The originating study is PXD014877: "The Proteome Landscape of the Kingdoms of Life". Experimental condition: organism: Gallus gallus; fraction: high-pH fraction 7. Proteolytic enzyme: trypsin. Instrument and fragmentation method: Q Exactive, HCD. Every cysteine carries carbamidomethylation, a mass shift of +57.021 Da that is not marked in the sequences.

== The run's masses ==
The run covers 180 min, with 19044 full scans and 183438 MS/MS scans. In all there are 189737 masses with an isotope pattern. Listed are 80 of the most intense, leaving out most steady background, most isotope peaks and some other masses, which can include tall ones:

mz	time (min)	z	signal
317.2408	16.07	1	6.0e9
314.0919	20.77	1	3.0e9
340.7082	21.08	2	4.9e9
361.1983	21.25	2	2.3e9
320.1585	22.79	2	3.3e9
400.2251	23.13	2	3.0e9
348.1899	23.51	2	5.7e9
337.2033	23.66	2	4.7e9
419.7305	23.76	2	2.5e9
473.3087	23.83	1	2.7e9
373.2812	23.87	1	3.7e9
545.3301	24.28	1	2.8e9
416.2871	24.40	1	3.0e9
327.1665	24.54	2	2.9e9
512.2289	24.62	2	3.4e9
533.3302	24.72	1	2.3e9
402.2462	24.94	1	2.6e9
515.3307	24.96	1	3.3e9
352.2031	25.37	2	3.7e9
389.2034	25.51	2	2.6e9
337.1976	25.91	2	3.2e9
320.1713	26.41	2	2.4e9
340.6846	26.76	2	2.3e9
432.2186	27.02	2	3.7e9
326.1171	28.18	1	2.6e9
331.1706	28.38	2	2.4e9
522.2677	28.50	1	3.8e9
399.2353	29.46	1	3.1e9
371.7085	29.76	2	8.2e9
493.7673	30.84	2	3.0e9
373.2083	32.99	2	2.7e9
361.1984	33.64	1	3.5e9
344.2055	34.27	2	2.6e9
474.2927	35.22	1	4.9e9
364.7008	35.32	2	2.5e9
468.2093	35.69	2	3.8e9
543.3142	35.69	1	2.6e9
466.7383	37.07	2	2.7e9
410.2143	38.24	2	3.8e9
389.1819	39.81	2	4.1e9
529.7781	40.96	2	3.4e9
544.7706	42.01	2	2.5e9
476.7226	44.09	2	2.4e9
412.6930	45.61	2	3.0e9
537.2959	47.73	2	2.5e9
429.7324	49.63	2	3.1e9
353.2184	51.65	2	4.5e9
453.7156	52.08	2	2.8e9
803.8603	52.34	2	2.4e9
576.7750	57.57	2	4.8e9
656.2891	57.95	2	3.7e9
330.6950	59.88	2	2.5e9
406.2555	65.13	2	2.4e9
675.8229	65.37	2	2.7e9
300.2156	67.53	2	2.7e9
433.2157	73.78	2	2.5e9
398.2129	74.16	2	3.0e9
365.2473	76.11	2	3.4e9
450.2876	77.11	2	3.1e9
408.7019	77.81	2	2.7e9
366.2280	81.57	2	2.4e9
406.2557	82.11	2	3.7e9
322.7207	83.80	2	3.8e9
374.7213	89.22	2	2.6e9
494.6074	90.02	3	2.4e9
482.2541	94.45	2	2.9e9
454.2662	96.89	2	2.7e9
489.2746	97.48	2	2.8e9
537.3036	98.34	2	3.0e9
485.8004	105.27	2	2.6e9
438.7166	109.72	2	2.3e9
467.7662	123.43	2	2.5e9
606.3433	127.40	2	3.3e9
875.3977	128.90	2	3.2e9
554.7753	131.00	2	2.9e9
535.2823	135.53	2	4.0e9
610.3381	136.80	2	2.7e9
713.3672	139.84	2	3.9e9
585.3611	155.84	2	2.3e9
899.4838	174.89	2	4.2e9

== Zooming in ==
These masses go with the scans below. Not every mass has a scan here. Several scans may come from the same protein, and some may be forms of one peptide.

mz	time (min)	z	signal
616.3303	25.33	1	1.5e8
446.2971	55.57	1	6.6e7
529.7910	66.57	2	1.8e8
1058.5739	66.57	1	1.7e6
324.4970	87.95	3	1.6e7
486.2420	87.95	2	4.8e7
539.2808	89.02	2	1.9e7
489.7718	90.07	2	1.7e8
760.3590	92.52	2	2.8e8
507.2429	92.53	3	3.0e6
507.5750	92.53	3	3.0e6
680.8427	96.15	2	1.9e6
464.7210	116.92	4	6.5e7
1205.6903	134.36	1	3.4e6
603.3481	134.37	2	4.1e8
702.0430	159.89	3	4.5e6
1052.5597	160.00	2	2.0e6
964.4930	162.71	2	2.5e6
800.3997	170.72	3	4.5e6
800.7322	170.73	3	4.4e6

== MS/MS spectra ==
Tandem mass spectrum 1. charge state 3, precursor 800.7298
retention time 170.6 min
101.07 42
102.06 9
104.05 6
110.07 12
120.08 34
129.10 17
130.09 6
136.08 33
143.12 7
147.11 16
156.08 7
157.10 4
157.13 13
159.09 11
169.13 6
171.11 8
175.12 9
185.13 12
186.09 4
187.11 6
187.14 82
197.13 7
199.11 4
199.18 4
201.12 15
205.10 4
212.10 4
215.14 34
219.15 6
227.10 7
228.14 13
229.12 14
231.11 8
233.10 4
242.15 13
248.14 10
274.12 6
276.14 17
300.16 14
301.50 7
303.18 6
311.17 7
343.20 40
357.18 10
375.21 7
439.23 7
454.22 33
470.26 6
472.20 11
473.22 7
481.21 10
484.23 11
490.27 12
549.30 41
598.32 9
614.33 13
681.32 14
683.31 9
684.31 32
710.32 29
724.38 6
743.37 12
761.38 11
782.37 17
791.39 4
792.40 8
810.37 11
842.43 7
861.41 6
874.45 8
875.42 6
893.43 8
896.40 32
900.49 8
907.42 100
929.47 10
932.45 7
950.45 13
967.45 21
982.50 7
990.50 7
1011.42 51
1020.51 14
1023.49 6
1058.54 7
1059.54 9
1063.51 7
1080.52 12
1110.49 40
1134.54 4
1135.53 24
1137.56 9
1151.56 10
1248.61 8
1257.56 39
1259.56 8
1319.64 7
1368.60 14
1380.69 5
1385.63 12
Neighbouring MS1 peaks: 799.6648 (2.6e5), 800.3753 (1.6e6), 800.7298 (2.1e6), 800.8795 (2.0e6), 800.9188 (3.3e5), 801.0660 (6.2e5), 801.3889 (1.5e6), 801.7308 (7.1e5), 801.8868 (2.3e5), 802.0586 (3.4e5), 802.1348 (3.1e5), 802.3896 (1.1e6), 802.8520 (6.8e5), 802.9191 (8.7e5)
Best match: LNEDPNVQGLALDLPESLCSSK via the M+1 peak
Probability: 0.99
Close rivals: none
Ions assigned:
mz,ion
907.42,y8
101.07,imm Q
454.22,y8²⁺
684.31,b6+i
1135.53,y10
967.45,b9
782.37,b7
129.10,y1-H2O
147.11,y1
681.32,y6
300.16,int ALD
1020.51,y9
228.14,b2
242.15,int GLA
1080.52,b10
810.37,y7
472.20,b4
1151.56,b11
357.18,b3
481.21,y4
683.31,b6
102.06,imm E
1248.61,y11
439.23,int PNVQ
311.17,int PNV
1063.51,b10-NH3
1319.64,y12
130.09,y1-NH3
1134.54,b11-NH3

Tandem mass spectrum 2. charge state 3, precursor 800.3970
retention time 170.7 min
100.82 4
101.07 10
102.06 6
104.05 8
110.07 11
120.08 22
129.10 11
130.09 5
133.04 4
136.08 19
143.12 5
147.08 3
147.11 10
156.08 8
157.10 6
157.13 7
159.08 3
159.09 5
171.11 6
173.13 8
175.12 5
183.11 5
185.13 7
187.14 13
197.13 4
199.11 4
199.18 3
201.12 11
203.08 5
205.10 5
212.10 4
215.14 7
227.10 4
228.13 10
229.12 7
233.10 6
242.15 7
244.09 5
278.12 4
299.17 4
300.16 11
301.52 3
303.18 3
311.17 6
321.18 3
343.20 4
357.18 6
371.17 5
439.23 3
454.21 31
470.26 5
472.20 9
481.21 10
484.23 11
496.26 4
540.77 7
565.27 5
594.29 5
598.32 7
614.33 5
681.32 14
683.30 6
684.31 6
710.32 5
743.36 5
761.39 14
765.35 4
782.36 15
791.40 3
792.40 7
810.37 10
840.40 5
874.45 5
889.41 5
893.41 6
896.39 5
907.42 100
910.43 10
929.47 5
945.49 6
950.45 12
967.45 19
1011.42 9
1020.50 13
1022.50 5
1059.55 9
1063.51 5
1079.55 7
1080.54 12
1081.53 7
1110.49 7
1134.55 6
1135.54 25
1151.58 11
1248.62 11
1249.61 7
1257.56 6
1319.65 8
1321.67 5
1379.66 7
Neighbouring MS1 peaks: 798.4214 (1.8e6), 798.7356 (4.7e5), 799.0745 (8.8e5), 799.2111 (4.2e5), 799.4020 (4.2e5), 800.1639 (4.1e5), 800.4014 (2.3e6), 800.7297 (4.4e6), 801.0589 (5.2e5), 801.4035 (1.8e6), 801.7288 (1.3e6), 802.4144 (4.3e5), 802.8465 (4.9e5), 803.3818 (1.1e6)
Best match: LNEDPNVQGLALDLPESLCSSK
Probability: 0.99
Close rivals: none
Ions assigned:
mz,ion
907.42,y8
454.21,y8²⁺
1135.54,y10
967.45,b9
782.36,b7
681.32,y6
1020.50,y9
1248.62,y11
201.12,int SL
1151.58,b11
129.10,y1-H2O
300.16,int ALD
228.13,b2
147.11,y1
810.37,y7
101.07,imm Q
910.43,b8
481.21,y4
472.20,b4
1319.65,y12
173.13,int SL-CO
229.12,int LD
242.15,int GLA
185.13,int LA
157.13,int LA-CO
683.30,b6
311.17,int PNV
357.18,b3
102.06,imm E
1134.55,b11-NH3
171.11,int GL
183.11,int SL-H2O
594.29,y5
143.12,int GL-CO
1063.51,b10-NH3
244.09,int NE
889.41,y8-H2O
130.09,y1-NH3
765.35,b7-NH3
133.04,imm C(cam)
227.10,int PE
496.26,int PNVQG
212.10,int PN
299.17,int QGL
199.11,int PE-CO
439.23,int PNVQ
321.18,y3

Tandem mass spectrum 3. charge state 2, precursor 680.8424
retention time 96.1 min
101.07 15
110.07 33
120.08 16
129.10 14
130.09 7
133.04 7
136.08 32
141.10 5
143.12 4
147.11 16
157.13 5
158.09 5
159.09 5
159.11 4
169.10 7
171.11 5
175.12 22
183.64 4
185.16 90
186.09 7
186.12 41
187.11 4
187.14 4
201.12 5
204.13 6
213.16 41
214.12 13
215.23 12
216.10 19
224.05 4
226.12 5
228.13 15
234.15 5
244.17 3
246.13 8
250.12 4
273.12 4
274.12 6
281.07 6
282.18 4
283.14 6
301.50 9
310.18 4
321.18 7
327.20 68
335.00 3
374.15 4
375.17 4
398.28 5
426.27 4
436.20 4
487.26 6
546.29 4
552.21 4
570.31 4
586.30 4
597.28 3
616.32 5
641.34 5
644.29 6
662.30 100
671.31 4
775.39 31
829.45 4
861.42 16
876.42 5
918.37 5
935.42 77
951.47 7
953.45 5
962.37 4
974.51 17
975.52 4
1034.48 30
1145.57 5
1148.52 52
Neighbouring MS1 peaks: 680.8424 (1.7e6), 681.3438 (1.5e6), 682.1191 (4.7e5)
Best match: VINVCLPEDSSK
Probability: 0.99
Close rivals: none
Ions assigned:
mz,ion
662.30,y6
185.16,a2
935.42,y8
327.20,b3
1148.52,y10
213.16,b2
186.12,int NV-CO
775.39,y7
1034.48,y9
147.11,y1
228.13,int IN
129.10,y1-H2O
214.12,int NV
246.13,int CL-CO
133.04,imm C(cam)
321.18,y3
130.09,y1-NH3
274.12,int CL
644.29,y6-H2O
234.15,y2
398.28,a4
374.15,int NVC
310.18,b3-NH3
586.30,b5
426.27,b4
436.20,y4

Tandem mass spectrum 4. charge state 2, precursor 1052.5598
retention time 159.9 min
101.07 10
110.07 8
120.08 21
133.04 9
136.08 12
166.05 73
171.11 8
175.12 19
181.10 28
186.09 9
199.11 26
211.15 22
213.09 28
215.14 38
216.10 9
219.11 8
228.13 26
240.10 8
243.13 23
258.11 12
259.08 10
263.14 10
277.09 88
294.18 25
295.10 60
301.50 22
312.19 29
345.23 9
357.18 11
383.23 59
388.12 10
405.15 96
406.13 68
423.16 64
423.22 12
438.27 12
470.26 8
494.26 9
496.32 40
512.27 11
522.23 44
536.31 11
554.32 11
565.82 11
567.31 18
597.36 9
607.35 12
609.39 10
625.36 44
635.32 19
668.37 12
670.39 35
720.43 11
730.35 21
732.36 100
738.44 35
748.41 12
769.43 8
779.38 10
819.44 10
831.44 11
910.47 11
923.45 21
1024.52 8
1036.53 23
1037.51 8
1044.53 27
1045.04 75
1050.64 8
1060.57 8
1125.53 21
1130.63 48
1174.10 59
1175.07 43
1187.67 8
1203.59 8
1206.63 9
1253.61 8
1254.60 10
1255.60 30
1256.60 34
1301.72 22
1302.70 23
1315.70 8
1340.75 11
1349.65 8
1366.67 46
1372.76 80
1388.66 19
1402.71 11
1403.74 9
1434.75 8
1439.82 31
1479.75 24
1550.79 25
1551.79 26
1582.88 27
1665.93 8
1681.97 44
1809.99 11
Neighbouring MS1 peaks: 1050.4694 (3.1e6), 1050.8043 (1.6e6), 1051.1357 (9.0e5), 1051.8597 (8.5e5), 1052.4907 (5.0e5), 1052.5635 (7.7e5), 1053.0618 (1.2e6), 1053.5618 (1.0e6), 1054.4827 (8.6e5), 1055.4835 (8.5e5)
Best match: LEPTLAIIQAHNAPLVQEM[Oxidation]
Probability: 0.99
Close rivals: none
Ions assigned:
mz,ion
732.36,y6
405.15,y3-H2O
277.09,y2-H2O
1372.76,b13
166.05,y1
406.13,y3-NH3
423.16,y3
295.10,y2
383.23,int PTLA
1366.67,y12
1681.97,b16
522.23,y4
625.36,b6
496.32,int PTLAI
215.14,a2
738.44,b7
312.19,a3
181.10,int PT-H2O
1582.88,b15
228.13,int VQ
1551.79,y14+i
199.11,int PT
1550.79,y14
1479.75,y13
243.13,b2
211.15,int PL
1301.72,b12
1125.53,y10
567.31,int PLVQE
423.22,b4-H2O
438.27,int PLVQ
258.11,int QE
668.37,y6-CH4SO
607.35,b6-H2O
720.43,b7-H2O
357.18,int VQE
554.32,b5
536.31,b5-H2O
101.07,imm Q
609.39,int PTLAII
1254.60,y11+i
597.36,a6
186.09,int NA
110.07,imm H
1187.67,b11
1253.61,y11
240.10,int QE-H2O
171.11,int PT-CO
1349.65,y12-NH3
470.26,int LVQE
1050.64,b10

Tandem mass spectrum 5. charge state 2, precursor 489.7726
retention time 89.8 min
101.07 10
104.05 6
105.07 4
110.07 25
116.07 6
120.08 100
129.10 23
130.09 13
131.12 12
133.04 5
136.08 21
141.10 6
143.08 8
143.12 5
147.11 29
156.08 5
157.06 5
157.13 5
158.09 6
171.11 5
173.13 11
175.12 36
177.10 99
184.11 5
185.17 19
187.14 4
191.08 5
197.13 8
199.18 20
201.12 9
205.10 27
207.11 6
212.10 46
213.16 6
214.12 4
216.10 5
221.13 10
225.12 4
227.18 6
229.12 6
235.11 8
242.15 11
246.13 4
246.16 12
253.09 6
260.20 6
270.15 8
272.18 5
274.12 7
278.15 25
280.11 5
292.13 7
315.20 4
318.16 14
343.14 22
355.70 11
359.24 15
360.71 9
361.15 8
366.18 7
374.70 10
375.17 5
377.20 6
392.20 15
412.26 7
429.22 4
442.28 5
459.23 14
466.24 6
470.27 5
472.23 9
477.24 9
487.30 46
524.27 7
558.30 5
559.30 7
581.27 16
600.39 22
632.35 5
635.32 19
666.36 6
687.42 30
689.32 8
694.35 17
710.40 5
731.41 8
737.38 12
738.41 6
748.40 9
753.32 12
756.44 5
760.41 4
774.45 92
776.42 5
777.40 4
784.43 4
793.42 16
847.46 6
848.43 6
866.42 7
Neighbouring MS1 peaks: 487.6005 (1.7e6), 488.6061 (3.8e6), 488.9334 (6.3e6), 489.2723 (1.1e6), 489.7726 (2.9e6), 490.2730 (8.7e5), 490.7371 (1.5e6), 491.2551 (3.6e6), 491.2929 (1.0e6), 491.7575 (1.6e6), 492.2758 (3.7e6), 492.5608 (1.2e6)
Best match: GFSSIQLAR
Probability: 0.99
Close rivals: none
Ions assigned:
mz,ion
120.08,imm F
177.10,a2
774.45,y7
487.30,y4
175.12,y1
687.42,y6
205.10,b2
600.39,y5
359.24,y3
246.16,y2
101.07,imm Q
361.15,b4-H2O
292.13,b3
274.12,b3-H2O
158.09,y1-NH3
470.27,y4-NH3
756.44,y7-H2O

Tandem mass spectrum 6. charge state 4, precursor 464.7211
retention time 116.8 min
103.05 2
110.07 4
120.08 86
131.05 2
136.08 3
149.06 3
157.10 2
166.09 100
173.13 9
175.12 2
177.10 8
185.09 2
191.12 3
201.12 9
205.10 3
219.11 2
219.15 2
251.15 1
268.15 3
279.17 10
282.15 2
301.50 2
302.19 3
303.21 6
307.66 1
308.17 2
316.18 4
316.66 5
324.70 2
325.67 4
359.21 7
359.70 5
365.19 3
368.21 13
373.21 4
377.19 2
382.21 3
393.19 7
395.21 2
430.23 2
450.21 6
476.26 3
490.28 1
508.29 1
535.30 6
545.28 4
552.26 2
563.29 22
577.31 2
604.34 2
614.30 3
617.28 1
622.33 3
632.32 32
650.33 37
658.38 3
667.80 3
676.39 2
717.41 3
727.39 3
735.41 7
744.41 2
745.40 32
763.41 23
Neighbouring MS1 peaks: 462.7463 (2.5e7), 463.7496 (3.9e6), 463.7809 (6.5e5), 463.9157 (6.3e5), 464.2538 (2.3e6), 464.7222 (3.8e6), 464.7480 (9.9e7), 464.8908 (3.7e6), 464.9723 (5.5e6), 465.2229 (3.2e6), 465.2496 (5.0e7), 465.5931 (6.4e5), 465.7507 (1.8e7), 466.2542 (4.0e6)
Best match: NSNTTENAVCSLAVAM[Oxidation]R via the M+2 peak
Probability: 0.40
Close rivals: none
Ions assigned:
mz,ion
745.40,y7-H2O
763.41,y7
563.29,y5
393.19,y3
373.21,y7-H2O²⁺
382.21,y7²⁺
676.39,y6
175.12,y1
282.15,y5²⁺

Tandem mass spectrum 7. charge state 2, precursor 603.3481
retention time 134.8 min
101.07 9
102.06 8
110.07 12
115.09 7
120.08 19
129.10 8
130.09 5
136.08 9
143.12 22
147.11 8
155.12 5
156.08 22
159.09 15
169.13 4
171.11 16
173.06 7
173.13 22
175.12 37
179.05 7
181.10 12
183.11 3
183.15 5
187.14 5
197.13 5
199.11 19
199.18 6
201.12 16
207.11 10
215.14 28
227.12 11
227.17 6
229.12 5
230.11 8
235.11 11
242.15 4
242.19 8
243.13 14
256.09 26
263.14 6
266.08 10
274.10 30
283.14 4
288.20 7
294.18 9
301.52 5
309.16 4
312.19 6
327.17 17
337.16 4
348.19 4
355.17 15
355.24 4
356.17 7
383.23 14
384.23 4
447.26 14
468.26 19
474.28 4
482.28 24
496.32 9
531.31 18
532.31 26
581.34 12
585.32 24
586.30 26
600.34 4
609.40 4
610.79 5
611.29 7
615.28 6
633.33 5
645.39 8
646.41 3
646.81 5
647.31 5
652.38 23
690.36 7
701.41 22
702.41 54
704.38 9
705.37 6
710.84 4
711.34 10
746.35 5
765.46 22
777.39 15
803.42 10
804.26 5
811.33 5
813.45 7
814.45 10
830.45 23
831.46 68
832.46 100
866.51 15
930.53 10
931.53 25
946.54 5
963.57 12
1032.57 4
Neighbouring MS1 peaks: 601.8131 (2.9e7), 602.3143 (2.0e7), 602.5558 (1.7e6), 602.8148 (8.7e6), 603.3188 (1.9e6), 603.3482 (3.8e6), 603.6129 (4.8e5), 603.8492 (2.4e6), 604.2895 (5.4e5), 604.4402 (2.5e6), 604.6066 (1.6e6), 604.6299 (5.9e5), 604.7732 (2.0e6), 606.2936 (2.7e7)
Relative to scan 4, the neutral mass is about 898.42 Da lighter. Shared peaks include scan 4's b2. Shifted by that mass: scan 4's y10 to 227.12 (y2 here), y14 to 652.38 (y6 here).
Best match: LEPTLAIIQAH
Probability: 0.99
Close rivals: none
Ions assigned:
mz,ion
215.14,a2
482.28,y9²⁺
652.38,y6
156.08,y1
765.46,y7
468.26,y4
866.51,y8
355.17,y3
383.23,y7²⁺
243.13,b2
581.34,y5
110.07,imm H
963.57,y9
227.12,y2
101.07,imm Q
102.06,imm E
312.19,a3
946.54,y9-NH3
337.16,y3-H2O

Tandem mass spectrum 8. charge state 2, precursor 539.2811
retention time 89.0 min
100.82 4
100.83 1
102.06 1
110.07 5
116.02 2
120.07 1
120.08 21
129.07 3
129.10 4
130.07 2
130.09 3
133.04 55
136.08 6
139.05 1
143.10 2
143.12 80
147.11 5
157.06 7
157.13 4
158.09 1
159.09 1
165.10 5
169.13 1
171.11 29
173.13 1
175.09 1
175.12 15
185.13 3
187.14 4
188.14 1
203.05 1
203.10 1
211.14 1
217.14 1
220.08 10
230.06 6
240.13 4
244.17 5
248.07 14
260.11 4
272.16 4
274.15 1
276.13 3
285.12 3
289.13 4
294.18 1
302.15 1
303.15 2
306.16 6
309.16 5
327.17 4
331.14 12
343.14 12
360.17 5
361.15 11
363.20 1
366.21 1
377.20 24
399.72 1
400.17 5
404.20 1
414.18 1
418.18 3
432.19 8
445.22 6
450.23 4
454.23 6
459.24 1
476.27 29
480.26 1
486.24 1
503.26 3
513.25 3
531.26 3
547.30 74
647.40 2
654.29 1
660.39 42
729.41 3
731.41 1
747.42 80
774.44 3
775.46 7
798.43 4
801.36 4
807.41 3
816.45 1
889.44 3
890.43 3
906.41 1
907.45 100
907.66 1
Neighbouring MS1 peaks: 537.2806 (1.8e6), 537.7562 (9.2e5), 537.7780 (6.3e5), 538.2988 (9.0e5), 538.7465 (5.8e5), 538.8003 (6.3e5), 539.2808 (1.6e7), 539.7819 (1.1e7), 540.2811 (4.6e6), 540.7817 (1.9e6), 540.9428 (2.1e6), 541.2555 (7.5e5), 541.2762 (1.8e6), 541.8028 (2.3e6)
Best match: AVCSLAVAMR
Probability: 0.99
Close rivals: none
Ions assigned:
mz,ion
907.45,y8
747.42,y7
143.12,a2
547.30,y5
133.04,imm C(cam)
660.39,y6
476.27,y4
171.11,b2
377.20,y3
175.12,y1
248.07,int CS
331.14,b3
343.14,int CSL-H2O
361.15,int CSL
220.08,int CS-CO
432.19,int CSLA
445.22,y8-H2O²⁺
230.06,int CS-H2O
454.23,y8²⁺
306.16,y2
360.17,y3-NH3
400.17,b4-H2O
289.13,y2-NH3
272.16,int SLA
157.13,int LA-CO
260.11,int VC
185.13,int LA
890.43,y8-NH3
729.41,y7-H2O
531.26,b5
889.44,y8-H2O
513.25,b5-H2O
418.18,b4
303.15,a3
158.09,y1-NH3
459.24,y4-NH3
274.15,y5²⁺
302.15,int VAM

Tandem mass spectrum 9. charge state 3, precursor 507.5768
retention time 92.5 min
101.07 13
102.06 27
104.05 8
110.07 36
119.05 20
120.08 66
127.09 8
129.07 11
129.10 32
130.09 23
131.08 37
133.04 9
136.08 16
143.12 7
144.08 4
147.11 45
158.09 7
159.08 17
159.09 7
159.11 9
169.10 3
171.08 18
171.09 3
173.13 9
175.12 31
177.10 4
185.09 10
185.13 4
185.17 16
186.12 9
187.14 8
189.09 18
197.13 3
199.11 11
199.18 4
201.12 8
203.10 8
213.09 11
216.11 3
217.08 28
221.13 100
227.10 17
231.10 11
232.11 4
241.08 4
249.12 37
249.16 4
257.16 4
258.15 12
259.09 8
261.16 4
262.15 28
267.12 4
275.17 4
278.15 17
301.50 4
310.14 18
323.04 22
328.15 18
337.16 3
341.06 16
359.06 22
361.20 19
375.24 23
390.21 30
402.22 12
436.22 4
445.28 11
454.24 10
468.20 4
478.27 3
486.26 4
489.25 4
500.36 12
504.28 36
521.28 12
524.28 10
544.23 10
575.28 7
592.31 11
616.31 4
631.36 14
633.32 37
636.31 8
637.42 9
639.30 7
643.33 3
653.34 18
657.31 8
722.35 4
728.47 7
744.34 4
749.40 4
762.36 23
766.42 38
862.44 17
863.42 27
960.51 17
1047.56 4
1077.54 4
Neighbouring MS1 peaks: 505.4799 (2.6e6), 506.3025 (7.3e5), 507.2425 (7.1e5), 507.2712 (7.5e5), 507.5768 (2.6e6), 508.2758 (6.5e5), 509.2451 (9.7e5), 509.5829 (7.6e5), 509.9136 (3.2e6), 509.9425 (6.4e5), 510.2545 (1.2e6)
Best match: TDPETLTEEEISR via the M+1 peak
Probability: 0.99
Close rivals: none
Ions assigned:
mz,ion
633.32,y5
504.28,y4
175.12,y1
217.08,b2
262.15,y2
863.42,y7
102.06,imm E
762.36,y6
375.24,y3
310.14,int PET-H2O
189.09,a2
328.15,int PET
544.23,b5
657.31,b6
158.09,y1-NH3
639.30,b6-H2O
486.26,y4-H2O
1077.54,y9
744.34,y6-H2O

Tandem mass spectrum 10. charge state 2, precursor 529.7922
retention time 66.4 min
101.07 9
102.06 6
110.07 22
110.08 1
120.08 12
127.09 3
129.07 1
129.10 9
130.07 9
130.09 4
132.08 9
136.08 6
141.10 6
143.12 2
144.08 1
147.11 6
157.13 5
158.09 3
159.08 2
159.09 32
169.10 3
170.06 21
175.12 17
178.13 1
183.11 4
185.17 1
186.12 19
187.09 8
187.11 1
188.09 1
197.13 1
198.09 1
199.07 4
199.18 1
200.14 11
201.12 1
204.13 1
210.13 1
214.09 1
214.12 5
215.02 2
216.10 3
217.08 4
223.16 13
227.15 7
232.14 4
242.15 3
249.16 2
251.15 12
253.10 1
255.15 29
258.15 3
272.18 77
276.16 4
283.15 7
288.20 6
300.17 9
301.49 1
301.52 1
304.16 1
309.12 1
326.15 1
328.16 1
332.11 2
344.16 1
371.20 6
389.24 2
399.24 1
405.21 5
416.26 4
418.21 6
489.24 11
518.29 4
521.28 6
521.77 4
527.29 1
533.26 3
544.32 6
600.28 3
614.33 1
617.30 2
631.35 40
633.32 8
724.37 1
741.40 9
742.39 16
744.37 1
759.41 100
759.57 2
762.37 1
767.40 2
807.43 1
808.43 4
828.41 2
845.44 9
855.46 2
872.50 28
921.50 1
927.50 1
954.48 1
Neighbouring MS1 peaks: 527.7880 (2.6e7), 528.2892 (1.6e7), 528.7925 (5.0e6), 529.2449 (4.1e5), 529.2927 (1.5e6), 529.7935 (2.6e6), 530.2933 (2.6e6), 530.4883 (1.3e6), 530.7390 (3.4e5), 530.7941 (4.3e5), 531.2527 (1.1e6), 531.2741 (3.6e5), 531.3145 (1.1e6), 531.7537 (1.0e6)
Best match: WIQSQQLR
Probability: 0.99
Close rivals: none
Ions assigned:
mz,ion
759.41,y6
272.18,a2
631.35,y5
159.09,imm W
872.50,y7
175.12,y1
742.39,y6-NH3
741.40,y6-H2O
101.07,imm Q
300.17,b2
521.28,precursor-NH3²⁺
371.20,y6-H2O²⁺
288.20,y2
544.32,y4
416.26,y3
158.09,y1-NH3
242.15,int IQ
216.10,int QS
855.46,y7-NH3
614.33,y5-NH3
399.24,y3-NH3
326.15,int QSQ-H2O
344.16,int QSQ
527.29,y4-NH3
198.09,int QS-H2O

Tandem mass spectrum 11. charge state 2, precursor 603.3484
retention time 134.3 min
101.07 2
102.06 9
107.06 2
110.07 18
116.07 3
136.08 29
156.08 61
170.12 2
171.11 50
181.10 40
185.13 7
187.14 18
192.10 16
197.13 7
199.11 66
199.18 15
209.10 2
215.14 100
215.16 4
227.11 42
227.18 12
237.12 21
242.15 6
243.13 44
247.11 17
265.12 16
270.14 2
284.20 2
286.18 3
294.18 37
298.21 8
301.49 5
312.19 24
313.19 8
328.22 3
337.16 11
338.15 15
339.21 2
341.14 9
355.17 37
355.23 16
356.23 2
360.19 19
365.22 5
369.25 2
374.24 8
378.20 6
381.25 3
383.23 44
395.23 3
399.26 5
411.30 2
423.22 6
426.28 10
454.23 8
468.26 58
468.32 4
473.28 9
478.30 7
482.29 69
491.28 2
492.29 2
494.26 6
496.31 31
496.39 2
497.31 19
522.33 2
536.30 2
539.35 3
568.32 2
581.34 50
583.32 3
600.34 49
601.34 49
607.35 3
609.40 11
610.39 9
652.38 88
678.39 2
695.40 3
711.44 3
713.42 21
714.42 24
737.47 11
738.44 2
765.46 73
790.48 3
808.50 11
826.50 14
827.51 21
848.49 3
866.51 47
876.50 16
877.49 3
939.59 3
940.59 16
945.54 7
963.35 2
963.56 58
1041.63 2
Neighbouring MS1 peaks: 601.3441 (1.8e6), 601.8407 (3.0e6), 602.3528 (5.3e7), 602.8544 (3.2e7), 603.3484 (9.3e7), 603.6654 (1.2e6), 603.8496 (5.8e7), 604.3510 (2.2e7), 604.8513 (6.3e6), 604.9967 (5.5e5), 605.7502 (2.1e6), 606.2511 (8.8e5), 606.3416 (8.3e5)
The same precursor as scan 7. The peaks in common include that scan's y3, y4, y5, y6, y7, y8, y9 and y9²⁺.
Best match: LEPTLAIIQAH
Probability: 0.99
Close rivals: none
Ions assigned:
mz,ion
215.14,a2
652.38,y6
765.46,y7
482.29,y9²⁺
199.11,int PT
156.08,y1
468.26,y4
963.56,y9
581.34,y5
171.11,int PT-CO
866.51,y8
243.13,b2
383.23,int PTLA
227.11,y2
181.10,int PT-H2O
355.17,y3
496.31,int PTLAI
312.19,a3
110.07,imm H
355.23,int IIQ
338.15,y3-NH3
199.18,int II-CO
227.18,int II
337.16,y3-H2O
609.40,int PTLAII
473.28,y9-H2O²⁺
102.06,imm E
313.19,int IQA
298.21,int LAI
185.13,int LA
423.22,b4-H2O
242.15,int IQ
399.26,int TLAI
848.49,y8-H2O
607.35,b6-H2O
286.18,int TLA
738.44,b7
411.30,int LAII
536.30,b5-H2O
101.07,imm Q
209.10,y2-H2O

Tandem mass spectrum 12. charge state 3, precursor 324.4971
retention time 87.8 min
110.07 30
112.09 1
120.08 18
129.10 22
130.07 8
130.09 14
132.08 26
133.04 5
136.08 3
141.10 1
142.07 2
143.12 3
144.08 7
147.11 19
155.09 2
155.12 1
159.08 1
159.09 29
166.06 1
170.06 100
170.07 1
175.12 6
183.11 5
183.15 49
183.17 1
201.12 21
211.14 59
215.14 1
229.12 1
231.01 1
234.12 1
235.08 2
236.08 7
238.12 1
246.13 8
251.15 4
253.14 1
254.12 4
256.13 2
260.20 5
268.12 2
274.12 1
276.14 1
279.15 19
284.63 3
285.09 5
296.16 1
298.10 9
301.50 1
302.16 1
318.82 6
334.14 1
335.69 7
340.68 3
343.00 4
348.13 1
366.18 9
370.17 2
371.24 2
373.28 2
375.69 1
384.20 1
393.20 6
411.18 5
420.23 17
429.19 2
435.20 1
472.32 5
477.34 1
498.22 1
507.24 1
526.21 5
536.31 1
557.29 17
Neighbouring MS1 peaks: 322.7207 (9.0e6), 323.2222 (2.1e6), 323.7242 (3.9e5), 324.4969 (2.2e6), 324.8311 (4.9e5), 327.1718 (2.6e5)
Best match: WDLHCLK
Probability: 0.99
Close rivals: none
Ions assigned:
mz,ion
110.07,imm H
159.09,imm W
129.10,y1-H2O
147.11,y1
279.15,y4²⁺
420.23,y3
557.29,y4
130.09,y1-NH3
366.18,int DLH
335.69,y5²⁺
393.20,y6²⁺
318.82,precursor-NH3³⁺
526.21,int DLHC
260.20,y2
411.18,int LHC
133.04,imm C(cam)
274.12,a2
384.20,y6-H2O²⁺

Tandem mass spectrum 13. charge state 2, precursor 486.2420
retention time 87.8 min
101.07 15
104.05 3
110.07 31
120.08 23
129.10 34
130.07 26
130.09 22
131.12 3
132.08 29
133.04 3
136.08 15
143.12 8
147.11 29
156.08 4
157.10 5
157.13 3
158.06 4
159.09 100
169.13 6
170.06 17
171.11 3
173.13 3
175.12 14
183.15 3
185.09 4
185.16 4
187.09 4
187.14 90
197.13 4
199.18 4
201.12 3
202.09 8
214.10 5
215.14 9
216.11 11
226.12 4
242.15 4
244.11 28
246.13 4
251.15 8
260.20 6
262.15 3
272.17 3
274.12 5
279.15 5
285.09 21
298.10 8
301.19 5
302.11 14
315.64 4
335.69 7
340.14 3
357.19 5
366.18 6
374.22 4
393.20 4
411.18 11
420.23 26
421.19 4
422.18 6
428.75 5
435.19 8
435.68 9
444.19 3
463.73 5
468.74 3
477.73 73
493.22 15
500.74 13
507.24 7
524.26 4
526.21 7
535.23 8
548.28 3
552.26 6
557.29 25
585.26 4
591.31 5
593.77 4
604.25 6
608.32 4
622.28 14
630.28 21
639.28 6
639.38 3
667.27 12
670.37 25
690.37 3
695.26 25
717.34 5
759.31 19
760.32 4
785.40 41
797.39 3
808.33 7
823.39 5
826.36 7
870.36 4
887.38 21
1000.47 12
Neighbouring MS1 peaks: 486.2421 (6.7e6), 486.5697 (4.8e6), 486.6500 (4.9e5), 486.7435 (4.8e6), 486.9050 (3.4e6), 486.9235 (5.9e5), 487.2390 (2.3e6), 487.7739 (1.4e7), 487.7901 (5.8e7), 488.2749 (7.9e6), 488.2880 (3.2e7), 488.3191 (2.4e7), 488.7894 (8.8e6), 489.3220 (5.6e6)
Same neutral mass as scan 12, at another charge and at about the same time. Recurring here: scan 12's y1, y2, y3, y4, y4²⁺, y5²⁺ and y6²⁺.
Best match: WDLHCLK
Probability: 0.99
Close rivals: none
Ions assigned:
mz,ion
159.09,imm W
477.73,precursor-NH3²⁺
785.40,y6
129.10,y1-H2O
110.07,imm H
147.11,y1
420.23,y3
670.37,y5
557.29,y4
130.09,y1-NH3
302.11,b2
411.18,int LHC
526.21,int DLHC
335.69,y5²⁺
260.20,y2
552.26,b4
366.18,int DLH
274.12,a2
279.15,y4²⁺
393.20,y6²⁺
524.26,a4
133.04,imm C(cam)

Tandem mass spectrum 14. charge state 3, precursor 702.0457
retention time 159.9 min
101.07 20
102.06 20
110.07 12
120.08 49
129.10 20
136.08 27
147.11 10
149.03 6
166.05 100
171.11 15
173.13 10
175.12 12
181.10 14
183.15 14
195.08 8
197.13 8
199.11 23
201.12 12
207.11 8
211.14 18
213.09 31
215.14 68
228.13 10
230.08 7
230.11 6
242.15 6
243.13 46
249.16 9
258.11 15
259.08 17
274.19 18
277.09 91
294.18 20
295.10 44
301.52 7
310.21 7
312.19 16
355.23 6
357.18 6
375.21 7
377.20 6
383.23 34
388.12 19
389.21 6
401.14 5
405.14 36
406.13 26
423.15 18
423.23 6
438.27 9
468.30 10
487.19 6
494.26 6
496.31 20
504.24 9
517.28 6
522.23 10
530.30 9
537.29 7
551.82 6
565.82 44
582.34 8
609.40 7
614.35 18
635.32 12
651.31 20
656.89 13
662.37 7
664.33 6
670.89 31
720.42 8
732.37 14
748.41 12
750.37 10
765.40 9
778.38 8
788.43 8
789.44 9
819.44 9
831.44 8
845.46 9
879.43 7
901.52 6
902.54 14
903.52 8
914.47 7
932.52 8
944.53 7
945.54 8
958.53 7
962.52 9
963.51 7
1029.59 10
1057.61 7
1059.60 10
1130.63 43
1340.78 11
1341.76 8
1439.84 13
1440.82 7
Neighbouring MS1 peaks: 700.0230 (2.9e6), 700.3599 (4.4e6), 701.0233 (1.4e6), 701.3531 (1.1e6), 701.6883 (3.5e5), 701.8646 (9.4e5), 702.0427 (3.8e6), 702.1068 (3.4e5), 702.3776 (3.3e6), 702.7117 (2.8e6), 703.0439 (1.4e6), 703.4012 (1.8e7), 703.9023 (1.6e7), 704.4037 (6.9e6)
Best match: PTLAIIQAHNAPLVQEM[Oxidation]NK
Probability: 0.99
Close rivals: none
Ions assigned:
mz,ion
565.82,b11²⁺
1130.63,b11
405.14,int QEM[Oxidation]
383.23,b4
670.89,b13²⁺
199.11,b2
102.06,imm E
101.07,imm Q
129.10,y1-H2O
496.31,b5
294.18,b3-H2O
614.35,b12²⁺
312.19,b3
171.11,a2
181.10,b2-H2O
1439.84,b14
110.07,imm H
1340.78,b13
147.11,y1
1059.60,b10
438.27,int PLVQ
530.30,b10²⁺
720.42,b14²⁺
609.40,b6
662.37,b13-NH3²⁺
310.21,int PLV
355.23,a4
357.18,int VQE

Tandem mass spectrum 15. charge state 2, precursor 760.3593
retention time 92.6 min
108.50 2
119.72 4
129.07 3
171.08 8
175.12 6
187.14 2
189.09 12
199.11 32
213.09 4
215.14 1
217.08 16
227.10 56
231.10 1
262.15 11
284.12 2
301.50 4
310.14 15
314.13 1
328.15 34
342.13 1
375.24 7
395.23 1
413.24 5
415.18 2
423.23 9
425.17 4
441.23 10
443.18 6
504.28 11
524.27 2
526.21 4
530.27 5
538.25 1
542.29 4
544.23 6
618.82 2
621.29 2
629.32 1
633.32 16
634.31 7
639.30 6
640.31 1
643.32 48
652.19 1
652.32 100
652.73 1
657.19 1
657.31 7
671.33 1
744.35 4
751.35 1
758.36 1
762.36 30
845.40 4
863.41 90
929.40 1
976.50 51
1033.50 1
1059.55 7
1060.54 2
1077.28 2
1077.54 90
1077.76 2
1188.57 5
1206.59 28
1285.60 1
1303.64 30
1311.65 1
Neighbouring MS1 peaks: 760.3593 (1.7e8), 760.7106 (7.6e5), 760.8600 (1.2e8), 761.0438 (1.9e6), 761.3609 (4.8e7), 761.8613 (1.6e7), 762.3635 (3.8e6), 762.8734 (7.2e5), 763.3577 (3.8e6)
Best match: TDPETLTEEEISR
Probability: 0.99
Close rivals: none
Ions assigned:
mz,ion
652.32,y11²⁺
1077.54,y9
863.41,y7
227.10,int PE
976.50,y8
643.32,y11-H2O²⁺
328.15,int PET
199.11,int PE-CO
1303.64,y11
762.36,y6
1206.59,y10
633.32,y5
217.08,b2
310.14,int PET-H2O
189.09,a2
504.28,y4
262.15,y2
441.23,int PETL
375.24,y3
657.31,b6
443.18,b4
544.23,b5
175.12,y1
639.30,b6-H2O
530.27,y9-H2O²⁺
1188.57,y10-H2O
526.21,b5-H2O
542.29,int PETLT
744.35,y6-H2O
425.17,b4-H2O
213.09,int DP
845.40,y7-H2O
187.14,int TL-CO
415.18,a4
342.13,int DPE
231.10,int ET
215.14,int TL
758.36,b7
671.33,int PETLTE
629.32,a6
314.13,b3
751.35,precursor-H2O²⁺

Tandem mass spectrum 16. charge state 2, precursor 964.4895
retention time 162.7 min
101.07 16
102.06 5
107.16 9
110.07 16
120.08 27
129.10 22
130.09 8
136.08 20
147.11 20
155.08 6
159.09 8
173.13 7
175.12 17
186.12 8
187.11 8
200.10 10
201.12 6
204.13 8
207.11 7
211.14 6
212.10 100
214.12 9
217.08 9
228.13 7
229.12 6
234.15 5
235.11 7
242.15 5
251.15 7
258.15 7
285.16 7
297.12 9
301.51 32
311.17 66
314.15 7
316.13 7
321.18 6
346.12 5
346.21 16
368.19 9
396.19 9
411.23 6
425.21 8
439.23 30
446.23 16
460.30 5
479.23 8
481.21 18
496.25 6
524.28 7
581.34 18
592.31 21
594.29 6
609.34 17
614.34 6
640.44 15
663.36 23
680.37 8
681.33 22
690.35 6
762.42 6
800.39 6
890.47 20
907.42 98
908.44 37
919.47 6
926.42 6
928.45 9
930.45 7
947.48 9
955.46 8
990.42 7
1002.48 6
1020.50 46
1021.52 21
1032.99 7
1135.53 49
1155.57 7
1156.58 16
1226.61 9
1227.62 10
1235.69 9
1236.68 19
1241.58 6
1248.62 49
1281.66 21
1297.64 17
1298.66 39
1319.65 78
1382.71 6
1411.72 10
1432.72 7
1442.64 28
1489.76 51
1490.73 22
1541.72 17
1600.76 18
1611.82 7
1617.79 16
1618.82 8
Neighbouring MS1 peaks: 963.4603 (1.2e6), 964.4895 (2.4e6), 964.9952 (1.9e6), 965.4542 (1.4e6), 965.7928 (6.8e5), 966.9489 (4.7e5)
Against scan 2, the neutral mass is about 471.20 Da lighter. Shared peaks include scan 2's y4, y5, y6, y8, y9, y10, y11 and y12. Shifted by that mass: that scan's b8 to 439.23 (b4 here), b9 to 496.25 (b5 here), b11 to 680.37 (b7 here).
Best match: PNVQGLALDLPESLCSSK
Probability: 0.99
Close rivals: none
Ions assigned:
mz,ion
212.10,b2
907.42,y8
1319.65,y12
311.17,b3
1489.76,y14
1135.53,y10
1248.62,y11
1020.50,y9
439.23,b4
663.36,b7-NH3
681.33,y6
129.10,y1-H2O
592.31,b6-NH3
890.47,b9-H2O
147.11,y1
581.34,a6
481.21,y4
609.34,b6
101.07,imm Q
217.08,int ES
214.12,int NV
479.23,b5-NH3
186.12,int NV-CO
680.37,b7
130.09,y1-NH3
173.13,int SL-CO
285.16,int VQG
228.13,int VQ
201.12,int SL
321.18,y3
211.14,int LP
496.25,b5
229.12,int LD
594.29,y5
242.15,int GLA
102.06,imm E
234.15,y2

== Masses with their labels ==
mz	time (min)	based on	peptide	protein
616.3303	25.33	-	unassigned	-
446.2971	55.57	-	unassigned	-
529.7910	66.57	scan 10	WIQSQQLR	MTHFD1L
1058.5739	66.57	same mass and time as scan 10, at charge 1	WIQSQQLR	MTHFD1L
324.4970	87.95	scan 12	WDLHCLK	MTHFD1L
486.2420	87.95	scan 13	WDLHCLK	MTHFD1L
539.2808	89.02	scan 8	AVCSLAVAMR	MTHFD1L
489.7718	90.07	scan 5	GFSSIQLAR	MTHFD1L
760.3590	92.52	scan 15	TDPETLTEEEISR	MTHFD1L
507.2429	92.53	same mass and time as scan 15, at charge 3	TDPETLTEEEISR	MTHFD1L
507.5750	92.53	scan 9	TDPETLTEEEISR via the M+1 peak	MTHFD1L
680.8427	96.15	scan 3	VINVCLPEDSSK	MTHFD1L
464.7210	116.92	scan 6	NSNTTENAVCSLAVAM[Oxidation]R via the M+2 peak (only a guess)	MTHFD1L, if the peptide is right
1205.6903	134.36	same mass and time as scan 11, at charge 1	LEPTLAIIQAH	MTHFD1L
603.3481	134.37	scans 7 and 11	LEPTLAIIQAH	MTHFD1L
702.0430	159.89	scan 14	PTLAIIQAHNAPLVQEM[Oxidation]NK	MTHFD1L
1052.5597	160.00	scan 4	LEPTLAIIQAHNAPLVQEM[Oxidation]	MTHFD1L
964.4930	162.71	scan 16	PNVQGLALDLPESLCSSK	MTHFD1L
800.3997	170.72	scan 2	LNEDPNVQGLALDLPESLCSSK	MTHFD1L
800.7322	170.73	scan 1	LNEDPNVQGLALDLPESLCSSK via the M+1 peak	MTHFD1L

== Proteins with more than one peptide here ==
- Scans 1, 2, 3, 4, 5, 7, 8, 9, 10, 11, 12, 13, 14, 15 and 16: 11 peptides of Monofunctional C1-tetrahydrofolate synthase, mitochondrial (MTHFD1L, A0A8V0XSP4). These scans cover residues 60-80, 90-101, 111-132, 278-287, 298-305, 307-313, 492-500 and 509-521 of its 939 residues. Scan 6 may belong here too.